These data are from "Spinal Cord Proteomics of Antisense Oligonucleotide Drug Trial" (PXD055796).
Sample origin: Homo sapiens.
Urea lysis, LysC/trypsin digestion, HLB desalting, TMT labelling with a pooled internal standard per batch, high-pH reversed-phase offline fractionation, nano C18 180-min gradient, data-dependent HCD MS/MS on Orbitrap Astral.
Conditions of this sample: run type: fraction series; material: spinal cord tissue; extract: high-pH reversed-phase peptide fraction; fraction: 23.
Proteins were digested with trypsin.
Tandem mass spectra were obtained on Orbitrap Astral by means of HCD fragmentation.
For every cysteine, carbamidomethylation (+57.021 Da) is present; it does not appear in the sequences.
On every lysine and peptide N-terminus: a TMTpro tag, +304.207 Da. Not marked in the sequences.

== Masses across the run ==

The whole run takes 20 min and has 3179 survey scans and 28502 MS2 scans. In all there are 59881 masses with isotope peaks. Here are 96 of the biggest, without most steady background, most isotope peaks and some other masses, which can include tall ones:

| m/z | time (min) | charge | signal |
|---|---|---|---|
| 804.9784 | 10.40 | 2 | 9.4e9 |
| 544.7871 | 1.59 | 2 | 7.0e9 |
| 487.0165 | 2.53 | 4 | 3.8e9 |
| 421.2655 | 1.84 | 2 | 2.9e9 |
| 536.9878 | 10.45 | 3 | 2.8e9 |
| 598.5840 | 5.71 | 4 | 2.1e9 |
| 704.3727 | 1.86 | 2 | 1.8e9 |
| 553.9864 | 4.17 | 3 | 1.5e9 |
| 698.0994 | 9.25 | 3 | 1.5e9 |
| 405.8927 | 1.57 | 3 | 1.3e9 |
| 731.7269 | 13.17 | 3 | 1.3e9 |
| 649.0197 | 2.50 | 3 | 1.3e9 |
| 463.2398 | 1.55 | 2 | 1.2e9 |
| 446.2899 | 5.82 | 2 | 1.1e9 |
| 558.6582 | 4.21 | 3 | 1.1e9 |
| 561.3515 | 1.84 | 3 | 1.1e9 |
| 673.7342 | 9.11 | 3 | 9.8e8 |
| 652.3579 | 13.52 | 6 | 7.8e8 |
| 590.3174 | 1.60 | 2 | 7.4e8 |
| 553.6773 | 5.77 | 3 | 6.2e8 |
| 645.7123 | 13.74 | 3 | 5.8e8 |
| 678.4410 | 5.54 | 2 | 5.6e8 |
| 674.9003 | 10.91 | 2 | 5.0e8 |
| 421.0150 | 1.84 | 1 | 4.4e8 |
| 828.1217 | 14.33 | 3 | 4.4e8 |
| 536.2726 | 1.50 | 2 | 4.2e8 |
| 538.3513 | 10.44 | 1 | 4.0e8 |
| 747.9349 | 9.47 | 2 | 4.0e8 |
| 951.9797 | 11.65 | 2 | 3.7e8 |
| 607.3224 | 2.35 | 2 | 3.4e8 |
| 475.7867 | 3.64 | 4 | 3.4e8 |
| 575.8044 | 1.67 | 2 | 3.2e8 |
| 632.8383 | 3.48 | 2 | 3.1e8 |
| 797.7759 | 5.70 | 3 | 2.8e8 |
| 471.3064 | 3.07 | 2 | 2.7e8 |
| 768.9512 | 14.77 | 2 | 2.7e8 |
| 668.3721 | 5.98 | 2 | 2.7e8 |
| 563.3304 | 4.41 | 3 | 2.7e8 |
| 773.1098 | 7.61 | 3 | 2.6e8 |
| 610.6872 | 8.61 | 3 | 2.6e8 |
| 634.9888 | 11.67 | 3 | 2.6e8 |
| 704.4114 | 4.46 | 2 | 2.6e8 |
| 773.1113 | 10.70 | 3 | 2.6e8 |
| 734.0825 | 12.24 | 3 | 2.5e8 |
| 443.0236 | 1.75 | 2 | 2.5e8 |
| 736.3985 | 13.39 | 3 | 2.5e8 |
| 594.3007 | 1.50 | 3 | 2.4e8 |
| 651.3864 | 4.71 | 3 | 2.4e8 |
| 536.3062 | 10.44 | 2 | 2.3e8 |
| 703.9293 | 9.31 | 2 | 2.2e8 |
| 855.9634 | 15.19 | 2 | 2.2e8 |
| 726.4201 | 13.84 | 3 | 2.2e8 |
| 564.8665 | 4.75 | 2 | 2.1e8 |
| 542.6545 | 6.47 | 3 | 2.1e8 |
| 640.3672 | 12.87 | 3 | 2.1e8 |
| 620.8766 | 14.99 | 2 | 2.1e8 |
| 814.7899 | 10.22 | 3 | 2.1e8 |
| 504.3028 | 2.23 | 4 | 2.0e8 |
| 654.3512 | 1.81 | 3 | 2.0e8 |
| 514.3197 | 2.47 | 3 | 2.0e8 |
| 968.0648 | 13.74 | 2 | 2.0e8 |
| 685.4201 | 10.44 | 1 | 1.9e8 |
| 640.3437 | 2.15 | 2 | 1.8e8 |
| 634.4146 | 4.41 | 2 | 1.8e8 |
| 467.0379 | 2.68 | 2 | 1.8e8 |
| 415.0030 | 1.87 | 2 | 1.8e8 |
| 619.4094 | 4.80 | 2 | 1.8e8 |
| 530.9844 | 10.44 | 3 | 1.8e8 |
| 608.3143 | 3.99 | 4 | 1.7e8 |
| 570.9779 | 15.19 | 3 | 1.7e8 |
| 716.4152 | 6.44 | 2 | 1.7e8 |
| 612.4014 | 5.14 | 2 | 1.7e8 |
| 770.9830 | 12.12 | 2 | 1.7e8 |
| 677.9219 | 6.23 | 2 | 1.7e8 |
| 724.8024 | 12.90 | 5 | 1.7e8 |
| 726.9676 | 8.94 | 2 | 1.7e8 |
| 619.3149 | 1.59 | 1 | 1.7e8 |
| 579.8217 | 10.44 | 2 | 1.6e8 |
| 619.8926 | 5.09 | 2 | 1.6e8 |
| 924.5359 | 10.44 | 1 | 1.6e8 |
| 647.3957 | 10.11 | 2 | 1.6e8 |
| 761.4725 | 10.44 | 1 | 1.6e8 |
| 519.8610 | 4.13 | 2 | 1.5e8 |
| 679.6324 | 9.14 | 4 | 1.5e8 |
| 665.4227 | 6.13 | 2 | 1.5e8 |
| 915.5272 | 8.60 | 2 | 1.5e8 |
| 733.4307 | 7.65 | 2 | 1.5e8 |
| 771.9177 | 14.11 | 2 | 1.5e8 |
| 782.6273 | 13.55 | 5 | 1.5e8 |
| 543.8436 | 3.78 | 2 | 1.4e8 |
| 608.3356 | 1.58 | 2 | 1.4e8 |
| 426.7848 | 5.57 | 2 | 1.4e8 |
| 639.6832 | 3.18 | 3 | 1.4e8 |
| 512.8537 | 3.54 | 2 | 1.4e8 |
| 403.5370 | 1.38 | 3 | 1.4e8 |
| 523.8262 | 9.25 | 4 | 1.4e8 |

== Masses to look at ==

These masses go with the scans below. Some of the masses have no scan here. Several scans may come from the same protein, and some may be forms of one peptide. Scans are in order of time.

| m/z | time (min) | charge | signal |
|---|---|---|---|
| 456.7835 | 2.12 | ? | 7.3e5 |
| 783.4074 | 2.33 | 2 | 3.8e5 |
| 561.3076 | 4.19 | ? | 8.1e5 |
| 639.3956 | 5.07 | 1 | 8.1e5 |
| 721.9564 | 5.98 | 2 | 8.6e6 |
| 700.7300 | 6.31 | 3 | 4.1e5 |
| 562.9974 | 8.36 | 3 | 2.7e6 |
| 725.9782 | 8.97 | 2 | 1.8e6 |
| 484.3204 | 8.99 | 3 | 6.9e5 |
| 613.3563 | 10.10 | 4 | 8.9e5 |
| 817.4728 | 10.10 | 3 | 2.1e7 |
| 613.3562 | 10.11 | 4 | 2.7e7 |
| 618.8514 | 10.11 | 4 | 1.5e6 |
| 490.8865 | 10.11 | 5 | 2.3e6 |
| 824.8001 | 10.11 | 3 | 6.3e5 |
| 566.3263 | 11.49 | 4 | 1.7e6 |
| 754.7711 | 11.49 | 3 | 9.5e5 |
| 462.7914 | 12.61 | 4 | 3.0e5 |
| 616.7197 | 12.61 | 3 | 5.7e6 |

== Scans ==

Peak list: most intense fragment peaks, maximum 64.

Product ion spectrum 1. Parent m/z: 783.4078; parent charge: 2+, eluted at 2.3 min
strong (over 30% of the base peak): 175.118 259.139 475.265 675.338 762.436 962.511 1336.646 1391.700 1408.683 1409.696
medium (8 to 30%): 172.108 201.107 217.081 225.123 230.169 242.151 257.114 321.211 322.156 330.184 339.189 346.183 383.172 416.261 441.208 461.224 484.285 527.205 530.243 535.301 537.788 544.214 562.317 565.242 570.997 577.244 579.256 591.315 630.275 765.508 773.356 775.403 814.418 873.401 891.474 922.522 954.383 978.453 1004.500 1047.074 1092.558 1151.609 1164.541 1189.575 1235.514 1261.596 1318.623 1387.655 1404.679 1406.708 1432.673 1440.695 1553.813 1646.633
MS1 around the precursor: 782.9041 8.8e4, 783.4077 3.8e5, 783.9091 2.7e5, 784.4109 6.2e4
What each peak is:
* 175.12 = y1
* 475.27 = y4
* 675.34 = y6
* 1004.50 = y9
* 562.32 = b2
* 762.44 = b4
* 891.47 = b5
* 962.51 = b6
* 1391.70 = b10
* 259.14 = y2-NH3
* 873.40 = y8-H2O
Putative IDs: {"QELSEAEQATR": 0.99}
From: Complement C3 (C3, P01024)

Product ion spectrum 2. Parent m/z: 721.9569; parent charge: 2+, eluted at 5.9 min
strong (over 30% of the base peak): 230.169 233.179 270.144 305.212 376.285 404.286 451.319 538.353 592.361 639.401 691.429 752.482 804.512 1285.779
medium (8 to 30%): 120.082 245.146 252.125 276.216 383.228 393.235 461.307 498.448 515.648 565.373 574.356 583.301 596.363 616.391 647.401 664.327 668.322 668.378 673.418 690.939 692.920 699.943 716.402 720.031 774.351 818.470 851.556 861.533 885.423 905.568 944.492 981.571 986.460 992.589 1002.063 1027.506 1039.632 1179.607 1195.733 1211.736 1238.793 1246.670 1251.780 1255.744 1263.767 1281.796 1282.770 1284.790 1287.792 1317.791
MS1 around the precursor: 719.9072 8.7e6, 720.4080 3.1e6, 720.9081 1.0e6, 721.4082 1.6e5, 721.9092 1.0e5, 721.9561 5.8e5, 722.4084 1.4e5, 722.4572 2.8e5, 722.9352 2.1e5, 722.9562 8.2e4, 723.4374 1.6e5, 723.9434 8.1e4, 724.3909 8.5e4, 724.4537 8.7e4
What each peak is:
* 451.32 = y1
* 538.35 = y2
* 639.40 = y3
* 752.48 = y4
* 851.56 = y5
* 1039.63 = y7
* 404.29 = b1
* 592.36 = b3
* 691.43 = b4
* 804.51 = b5
* 905.57 = b6
* 992.59 = b7
* 574.36 = b3-H2O
* 673.42 = b4-H2O
* 376.29 = a1
* 305.21 = intact tag
Putative IDs: {"VSTVLTSK": 0.99}
From: Hemoglobin subunit alpha (HBA1, P69905) (or a close relative)

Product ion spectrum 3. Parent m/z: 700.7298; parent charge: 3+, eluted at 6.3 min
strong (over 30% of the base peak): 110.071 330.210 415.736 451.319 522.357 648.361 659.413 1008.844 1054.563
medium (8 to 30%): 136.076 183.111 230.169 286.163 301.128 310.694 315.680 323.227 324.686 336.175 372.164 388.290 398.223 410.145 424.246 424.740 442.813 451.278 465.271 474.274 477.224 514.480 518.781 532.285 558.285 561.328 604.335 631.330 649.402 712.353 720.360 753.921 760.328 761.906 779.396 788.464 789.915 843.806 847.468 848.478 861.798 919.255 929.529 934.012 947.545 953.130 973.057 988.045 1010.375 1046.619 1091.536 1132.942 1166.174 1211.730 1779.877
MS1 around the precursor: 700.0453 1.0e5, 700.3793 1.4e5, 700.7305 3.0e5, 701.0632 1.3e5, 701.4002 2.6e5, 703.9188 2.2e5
What each peak is:
* 451.32 = y1
* 522.36 = y2
* 659.41 = y3
* 330.21 = y3++
* 1054.56 = y6
* 648.36 = b4
* 848.48 = b6
* 947.55 = b7
* 1046.62 = b8
* 789.92 = b12++
* 518.78 = y6-H2O++
* 631.33 = b4-NH3
* 929.53 = b7-H2O
* 301.13 = internal YH
* 372.16 = internal YHA
* 110.07 = Imm-H
* 136.08 = Imm-Y
Putative IDs: {"GQGTLSVVTMYHAK": 0.99}
From: Complement C3 (C3, P01024)

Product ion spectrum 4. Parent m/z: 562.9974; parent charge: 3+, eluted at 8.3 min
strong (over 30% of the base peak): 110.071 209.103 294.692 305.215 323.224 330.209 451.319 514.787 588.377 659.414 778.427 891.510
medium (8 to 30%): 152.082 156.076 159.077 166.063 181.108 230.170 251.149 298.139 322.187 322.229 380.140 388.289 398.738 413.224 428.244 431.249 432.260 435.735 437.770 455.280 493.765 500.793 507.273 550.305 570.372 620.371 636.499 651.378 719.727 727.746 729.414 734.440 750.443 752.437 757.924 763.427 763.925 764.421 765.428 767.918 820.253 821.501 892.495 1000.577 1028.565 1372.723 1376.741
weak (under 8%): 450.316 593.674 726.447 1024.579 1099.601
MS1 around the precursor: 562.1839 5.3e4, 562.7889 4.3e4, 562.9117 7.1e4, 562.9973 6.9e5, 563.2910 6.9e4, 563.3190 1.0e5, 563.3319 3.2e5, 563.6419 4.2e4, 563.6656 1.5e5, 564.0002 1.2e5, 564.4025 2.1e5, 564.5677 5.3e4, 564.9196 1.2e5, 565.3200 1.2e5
What each peak is:
* 451.32 = y1
* 588.38 = y2
* 294.69 = y2++
* 659.41 = y3
* 330.21 = y3++
* 398.74 = y4++
* 455.28 = y5++
* 1024.58 = y6
* 778.43 = b5
* 891.51 = b6
* 1028.57 = b7
* 514.79 = b7++
* 1099.60 = b8
* 550.31 = b8++
* 1000.58 = a7
* 181.11 = internal HA-CO
* 209.10 = internal HA
* 251.15 = internal LH
* 322.19 = internal LHA
* 110.07 = Imm-H
* 305.22 = intact tag
Putative IDs: {"SALSDLHAHK": 0.99}
From: Hemoglobin subunit alpha (HBA1, P69905) (or a close relative)

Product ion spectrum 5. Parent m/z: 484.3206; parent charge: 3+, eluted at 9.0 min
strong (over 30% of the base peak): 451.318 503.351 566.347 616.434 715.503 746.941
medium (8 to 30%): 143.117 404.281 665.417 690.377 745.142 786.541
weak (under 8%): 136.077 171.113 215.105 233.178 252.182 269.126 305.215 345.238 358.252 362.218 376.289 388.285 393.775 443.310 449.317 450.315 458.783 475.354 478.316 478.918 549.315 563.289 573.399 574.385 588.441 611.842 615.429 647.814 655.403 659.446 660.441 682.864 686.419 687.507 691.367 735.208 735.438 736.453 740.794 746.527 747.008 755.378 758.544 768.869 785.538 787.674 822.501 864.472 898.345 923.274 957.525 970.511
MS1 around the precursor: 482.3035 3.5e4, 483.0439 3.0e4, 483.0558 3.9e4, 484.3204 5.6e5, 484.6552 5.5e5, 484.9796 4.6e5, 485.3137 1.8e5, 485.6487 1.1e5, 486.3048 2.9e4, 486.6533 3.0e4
What each peak is:
* 451.32 = y1
* 566.35 = y2
* 665.42 = y3
* 736.45 = y4
* 404.28 = b1
* 503.35 = b2
* 616.43 = b3
* 715.50 = b4
* 786.54 = b5
* 549.32 = y2-NH3
* 376.29 = a1
* 475.35 = a2
* 588.44 = a3
* 687.51 = a4
* 758.54 = a5
* 478.32 = p-H2O+++
* 143.12 = internal VA-CO
* 171.11 = internal VA
* 215.11 = internal VD
* 305.22 = intact tag
Putative IDs: {"VVLVAVDK": 0.99}
From: Complement C3 (C3, P01024)

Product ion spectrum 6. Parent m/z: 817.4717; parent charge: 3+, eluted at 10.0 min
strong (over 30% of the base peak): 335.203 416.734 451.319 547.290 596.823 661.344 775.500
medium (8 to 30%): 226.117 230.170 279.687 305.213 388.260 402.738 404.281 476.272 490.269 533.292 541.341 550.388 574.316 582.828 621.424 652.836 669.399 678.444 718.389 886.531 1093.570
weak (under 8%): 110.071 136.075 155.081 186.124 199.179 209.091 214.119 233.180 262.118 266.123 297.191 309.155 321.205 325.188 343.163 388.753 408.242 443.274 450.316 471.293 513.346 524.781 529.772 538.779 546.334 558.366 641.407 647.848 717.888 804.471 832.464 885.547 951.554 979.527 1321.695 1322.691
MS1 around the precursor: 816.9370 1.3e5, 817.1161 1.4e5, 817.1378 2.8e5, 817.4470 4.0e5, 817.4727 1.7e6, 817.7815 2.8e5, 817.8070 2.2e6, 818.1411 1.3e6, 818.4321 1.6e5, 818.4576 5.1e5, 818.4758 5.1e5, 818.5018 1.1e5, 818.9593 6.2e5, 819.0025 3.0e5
What each peak is:
* 451.32 = y1
* 550.39 = y2
* 621.42 = y3
* 678.44 = y4
* 775.50 = y5
* 404.28 = b1
* 541.34 = b2
* 669.40 = b3
* 335.20 = b3++
* 832.46 = b4
* 416.73 = b4++
* 979.53 = b5
* 490.27 = b5++
* 1093.57 = b6
* 547.29 = b6++
* 596.82 = b7++
* 1321.70 = b8
* 661.34 = b8++
* 717.89 = b9++
* 886.53 = y6-NH3
* 538.78 = b6-NH3++
* 652.84 = b8-NH3++
* 513.35 = a2
* 641.41 = a3
* 804.47 = a4
* 155.08 = internal PG
* 186.12 = internal NV-CO
* 214.12 = internal NV
* 226.12 = internal QP
* 262.12 = internal FN
* 266.12 = internal HQ
* 325.19 = internal PGAV
* 343.16 = internal NVE
* 110.07 = Imm-H
* 136.08 = Imm-Y
* 305.21 = intact tag
* 1322.69 = b8 iso1
Putative IDs: {"VHQYFNVELIQPGAVK": 0.99}
From: Complement C3 (C3, P01024)

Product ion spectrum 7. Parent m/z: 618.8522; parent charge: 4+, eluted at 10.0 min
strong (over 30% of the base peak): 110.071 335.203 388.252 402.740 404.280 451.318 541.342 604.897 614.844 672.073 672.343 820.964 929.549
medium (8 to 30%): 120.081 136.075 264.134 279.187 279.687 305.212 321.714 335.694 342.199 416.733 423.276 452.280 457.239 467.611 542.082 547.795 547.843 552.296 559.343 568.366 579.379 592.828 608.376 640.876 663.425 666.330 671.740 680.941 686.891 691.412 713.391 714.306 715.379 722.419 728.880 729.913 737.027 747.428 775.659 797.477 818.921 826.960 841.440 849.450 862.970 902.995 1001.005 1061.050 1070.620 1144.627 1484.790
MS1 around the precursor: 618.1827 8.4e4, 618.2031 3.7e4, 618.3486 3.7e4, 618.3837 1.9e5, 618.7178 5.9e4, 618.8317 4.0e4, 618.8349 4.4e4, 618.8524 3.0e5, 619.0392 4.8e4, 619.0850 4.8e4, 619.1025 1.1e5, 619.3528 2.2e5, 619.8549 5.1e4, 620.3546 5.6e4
Against scan 6, the neutral mass is about 21.99 Da heavier. Recurring here: that scan's b1, b2, b3++, b4++ and y1. Moved by the same mass, divided by the ion's charge: that scan's b8++ to 672.34, b9++ to 728.88.
What each peak is:
* 451.32 = y1
* 388.25 = y5++
* 452.28 = y6++
* 640.88 = y9++
* 747.43 = y11++
* 820.96 = y12++
* 404.28 = b1
* 541.34 = b2
* 335.20 = b3++
* 416.73 = b4++
* 672.34 = b8++
* 728.88 = b9++
* 849.45 = b11++
* 110.07 = Imm-H
* 120.08 = Imm-F
* 136.08 = Imm-Y
* 305.21 = intact tag
Putative IDs: {"VHQYFNVELIQPGAVK plus a sodium ion in place of a proton (+21.982 Da), site not determined": 0.90}
From: Complement C3 (C3, P01024)

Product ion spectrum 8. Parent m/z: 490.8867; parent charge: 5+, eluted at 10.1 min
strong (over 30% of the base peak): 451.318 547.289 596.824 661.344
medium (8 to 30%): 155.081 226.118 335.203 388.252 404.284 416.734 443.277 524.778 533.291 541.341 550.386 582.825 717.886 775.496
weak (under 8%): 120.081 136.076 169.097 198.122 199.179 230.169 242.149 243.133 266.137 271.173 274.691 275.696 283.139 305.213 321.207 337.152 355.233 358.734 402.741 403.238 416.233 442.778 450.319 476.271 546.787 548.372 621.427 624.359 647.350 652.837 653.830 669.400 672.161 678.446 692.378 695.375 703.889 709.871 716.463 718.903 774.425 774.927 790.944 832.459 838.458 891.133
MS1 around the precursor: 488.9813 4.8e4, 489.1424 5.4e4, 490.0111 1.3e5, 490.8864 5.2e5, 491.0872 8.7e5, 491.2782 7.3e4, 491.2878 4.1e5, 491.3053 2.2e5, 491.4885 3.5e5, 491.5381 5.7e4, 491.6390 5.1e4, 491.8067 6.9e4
Same neutral mass as scan 6, in a different charge state and at about the same time. Recurring here: scan 6's b7++, b8++, b9++, y1, y2, y3, y4 and y5.
What each peak is:
* 451.32 = y1
* 550.39 = y2
* 275.70 = y2++
* 621.43 = y3
* 678.45 = y4
* 775.50 = y5
* 388.25 = y5++
* 404.28 = b1
* 541.34 = b2
* 271.17 = b2++
* 669.40 = b3
* 335.20 = b3++
* 832.46 = b4
* 416.73 = b4++
* 547.29 = b6++
* 596.82 = b7++
* 661.34 = b8++
* 717.89 = b9++
* 774.43 = b10++
* 838.46 = b11++
* 652.84 = b8-NH3++
* 155.08 = internal PG
* 198.12 = internal QP-CO
* 226.12 = internal QP
* 242.15 = internal IQ
* 243.13 = internal EL
* 283.14 = internal QPG
* 355.23 = internal LIQ
* 120.08 = Imm-F
* 136.08 = Imm-Y
* 305.21 = intact tag
* 774.93 = b10++ iso1
Putative IDs: {"VHQYFNVELIQPGAVK": 0.99}
From: Complement C3 (C3, P01024)

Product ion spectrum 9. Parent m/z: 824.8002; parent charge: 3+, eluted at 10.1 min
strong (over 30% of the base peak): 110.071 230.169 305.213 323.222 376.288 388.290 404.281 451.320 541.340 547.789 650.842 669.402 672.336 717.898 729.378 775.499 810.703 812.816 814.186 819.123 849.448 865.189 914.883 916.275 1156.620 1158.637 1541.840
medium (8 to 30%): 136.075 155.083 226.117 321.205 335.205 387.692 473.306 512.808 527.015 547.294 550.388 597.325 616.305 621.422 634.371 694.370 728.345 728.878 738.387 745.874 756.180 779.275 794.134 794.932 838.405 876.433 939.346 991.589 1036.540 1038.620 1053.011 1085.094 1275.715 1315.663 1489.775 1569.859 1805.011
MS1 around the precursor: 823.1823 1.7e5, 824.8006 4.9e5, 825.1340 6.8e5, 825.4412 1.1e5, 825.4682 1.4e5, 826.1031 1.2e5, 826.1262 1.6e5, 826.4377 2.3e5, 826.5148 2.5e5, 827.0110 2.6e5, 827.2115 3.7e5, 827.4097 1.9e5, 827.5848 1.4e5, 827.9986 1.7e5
Same neutral mass as scan 7, in a different charge state and at about the same time. Recurring here: scan 7's b1, b2, b3++, b8++, b9++, b11++ and y1.
What each peak is:
* 451.32 = y1
* 550.39 = y2
* 621.42 = y3
* 775.50 = y5
* 404.28 = b1
* 541.34 = b2
* 669.40 = b3
* 335.21 = b3++
* 547.29 = b6++
* 672.34 = b8++
* 728.88 = b9++
* 1569.86 = b10
* 849.45 = b11++
* 376.29 = a1
* 1541.84 = a10
* 819.12 = p-NH3+++
* 226.12 = internal PGA
* 110.07 = Imm-H
* 136.08 = Imm-Y
* 305.21 = intact tag
* 729.38 = b9++ iso1
Putative IDs: {"VHQYFNVELIQPGAVK with a sodium ion in place of a proton (+21.982 Da); the site is not settled": 0.90}
From: Complement C3 (C3, P01024)

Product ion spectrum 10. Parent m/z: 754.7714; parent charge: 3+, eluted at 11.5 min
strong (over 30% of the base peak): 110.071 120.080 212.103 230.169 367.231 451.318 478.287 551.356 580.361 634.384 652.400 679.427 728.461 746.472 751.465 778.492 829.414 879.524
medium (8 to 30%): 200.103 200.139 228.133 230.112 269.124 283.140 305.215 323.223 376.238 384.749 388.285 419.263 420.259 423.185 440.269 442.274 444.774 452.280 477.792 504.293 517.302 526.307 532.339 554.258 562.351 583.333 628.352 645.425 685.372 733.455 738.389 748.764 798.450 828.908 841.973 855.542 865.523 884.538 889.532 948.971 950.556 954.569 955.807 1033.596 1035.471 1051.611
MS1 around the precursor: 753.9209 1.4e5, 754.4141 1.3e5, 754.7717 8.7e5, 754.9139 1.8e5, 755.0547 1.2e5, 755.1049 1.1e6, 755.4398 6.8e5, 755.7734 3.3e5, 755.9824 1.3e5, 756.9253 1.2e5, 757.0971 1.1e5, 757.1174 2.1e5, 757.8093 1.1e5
What each peak is:
* 451.32 = y1
* 580.36 = y2
* 679.43 = y3
* 778.49 = y4
* 452.28 = b1
* 551.36 = b2
* 652.40 = b3
* 751.47 = b4
* 879.52 = b5
* 950.56 = b6
* 1051.61 = b7
* 562.35 = y2-H2O
* 889.53 = y5-NH3
* 444.77 = y5-H2O++
* 634.38 = b3-H2O
* 733.46 = b4-H2O
* 1033.60 = b7-H2O
* 748.76 = p-H2O+++
* 200.10 = internal QA
* 200.14 = internal VQ-CO
* 212.10 = internal TQ-H2O
* 228.13 = internal VQ
* 230.11 = internal TQ
* 120.08 = Imm-F
* 305.22 = intact tag
Putative IDs: {"FVTVQATFGTQVVEK": 0.99}
From: Complement C3 (C3, P01024)

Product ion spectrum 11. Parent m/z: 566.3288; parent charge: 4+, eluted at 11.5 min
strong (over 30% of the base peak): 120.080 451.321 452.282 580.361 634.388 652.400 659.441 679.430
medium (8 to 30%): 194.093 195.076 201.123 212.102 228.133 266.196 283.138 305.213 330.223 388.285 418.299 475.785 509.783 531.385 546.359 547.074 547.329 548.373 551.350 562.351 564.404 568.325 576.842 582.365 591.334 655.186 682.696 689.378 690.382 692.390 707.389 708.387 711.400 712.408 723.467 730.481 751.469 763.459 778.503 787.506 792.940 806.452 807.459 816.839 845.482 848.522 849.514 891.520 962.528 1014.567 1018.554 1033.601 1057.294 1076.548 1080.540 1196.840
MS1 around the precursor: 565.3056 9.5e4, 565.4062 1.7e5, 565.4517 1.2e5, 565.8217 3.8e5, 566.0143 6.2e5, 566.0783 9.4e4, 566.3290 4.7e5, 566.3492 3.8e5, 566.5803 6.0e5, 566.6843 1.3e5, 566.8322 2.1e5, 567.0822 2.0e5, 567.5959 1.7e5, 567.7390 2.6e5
The same neutral mass as scan 10, at another charge and at about the same time. Shared peaks include scan 10's b1, b2, b3, b4, y1, y2, y3 and y4.
What each peak is:
* 451.32 = y1
* 580.36 = y2
* 679.43 = y3
* 778.50 = y4
* 692.39 = y10++
* 452.28 = b1
* 551.35 = b2
* 652.40 = b3
* 751.47 = b4
* 562.35 = y2-H2O
* 634.39 = b3-H2O
* 1033.60 = b7-H2O
* 723.47 = a4
* 201.12 = internal VT
* 228.13 = internal VQ
* 120.08 = Imm-F
* 305.21 = intact tag
Putative IDs: {"FVTVQATFGTQVVEK": 0.99}
From: Complement C3 (C3, P01024)

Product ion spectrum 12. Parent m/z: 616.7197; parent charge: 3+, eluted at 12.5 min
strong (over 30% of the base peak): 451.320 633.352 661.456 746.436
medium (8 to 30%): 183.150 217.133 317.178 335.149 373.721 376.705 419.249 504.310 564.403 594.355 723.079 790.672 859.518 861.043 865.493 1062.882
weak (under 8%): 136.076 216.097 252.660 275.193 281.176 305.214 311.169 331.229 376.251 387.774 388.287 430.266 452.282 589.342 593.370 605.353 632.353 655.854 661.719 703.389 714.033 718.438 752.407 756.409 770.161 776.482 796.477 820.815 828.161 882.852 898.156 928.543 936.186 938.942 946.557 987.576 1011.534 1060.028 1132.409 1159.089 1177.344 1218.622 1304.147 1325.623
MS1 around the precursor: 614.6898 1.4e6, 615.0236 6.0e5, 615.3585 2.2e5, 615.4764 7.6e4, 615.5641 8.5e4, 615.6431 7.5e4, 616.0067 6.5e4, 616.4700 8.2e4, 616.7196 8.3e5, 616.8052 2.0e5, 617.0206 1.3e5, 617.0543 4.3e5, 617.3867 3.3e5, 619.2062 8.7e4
What each peak is:
* 451.32 = y1
* 564.40 = y2
* 661.46 = y3
* 331.23 = y3++
* 387.77 = y4++
* 376.25 = b1
* 504.31 = b2
* 633.35 = b3
* 746.44 = b4
* 859.52 = b5
* 946.56 = b6
* 928.54 = b6-H2O
* 605.35 = a3
* 718.44 = a4
* 216.10 = internal SQ
* 305.21 = intact tag
Putative IDs: {"AQEILSQLPIK": 0.99}
From: Glutaredoxin-1 (GLRX, P35754)

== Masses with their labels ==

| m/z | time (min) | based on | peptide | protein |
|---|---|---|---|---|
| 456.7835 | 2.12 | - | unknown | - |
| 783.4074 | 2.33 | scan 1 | QELSEAEQATR | C3 |
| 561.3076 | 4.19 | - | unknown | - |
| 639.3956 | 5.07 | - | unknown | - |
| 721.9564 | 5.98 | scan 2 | VSTVLTSK | HBA1 (or a close relative) |
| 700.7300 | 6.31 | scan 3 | GQGTLSVVTMYHAK | C3 |
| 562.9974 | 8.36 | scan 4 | SALSDLHAHK | HBA1 (or a close relative) |
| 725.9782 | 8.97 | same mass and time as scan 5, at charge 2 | VVLVAVDK | C3 |
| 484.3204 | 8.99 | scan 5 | VVLVAVDK | C3 |
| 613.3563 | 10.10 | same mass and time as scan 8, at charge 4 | VHQYFNVELIQPGAVK | C3 |
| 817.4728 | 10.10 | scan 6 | VHQYFNVELIQPGAVK | C3 |
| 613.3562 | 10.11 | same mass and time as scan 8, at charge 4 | VHQYFNVELIQPGAVK | C3 |
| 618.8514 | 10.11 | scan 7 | VHQYFNVELIQPGAVK + a sodium ion in place of a proton (+21.982 Da) (site open) | C3 |
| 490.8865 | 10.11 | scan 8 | VHQYFNVELIQPGAVK | C3 |
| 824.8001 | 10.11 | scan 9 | VHQYFNVELIQPGAVK with a sodium ion in place of a proton (+21.982 Da); the site is not settled | C3 |
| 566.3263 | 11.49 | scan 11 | FVTVQATFGTQVVEK | C3 |
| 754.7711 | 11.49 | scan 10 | FVTVQATFGTQVVEK | C3 |
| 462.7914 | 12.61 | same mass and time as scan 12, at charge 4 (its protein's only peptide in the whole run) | AQEILSQLPIK | GLRX (rests on one peptide) |
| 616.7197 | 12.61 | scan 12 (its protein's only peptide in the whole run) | AQEILSQLPIK | GLRX (rests on one peptide) |

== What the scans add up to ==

- Scans 1, 3, 5, 6, 7, 8, 9, 10 and 11: 5 peptides of Complement C3 (C3, P01024). These scans cover residues 105-119, 429-439, 593-600, 1338-1351 and 1463-1478 of its 1663 residues.
- Scans 2 and 4: 2 peptides of Hemoglobin subunit alpha (HBA1, P69905). These scans cover residues 82-91 and 133-140 of its 142 residues.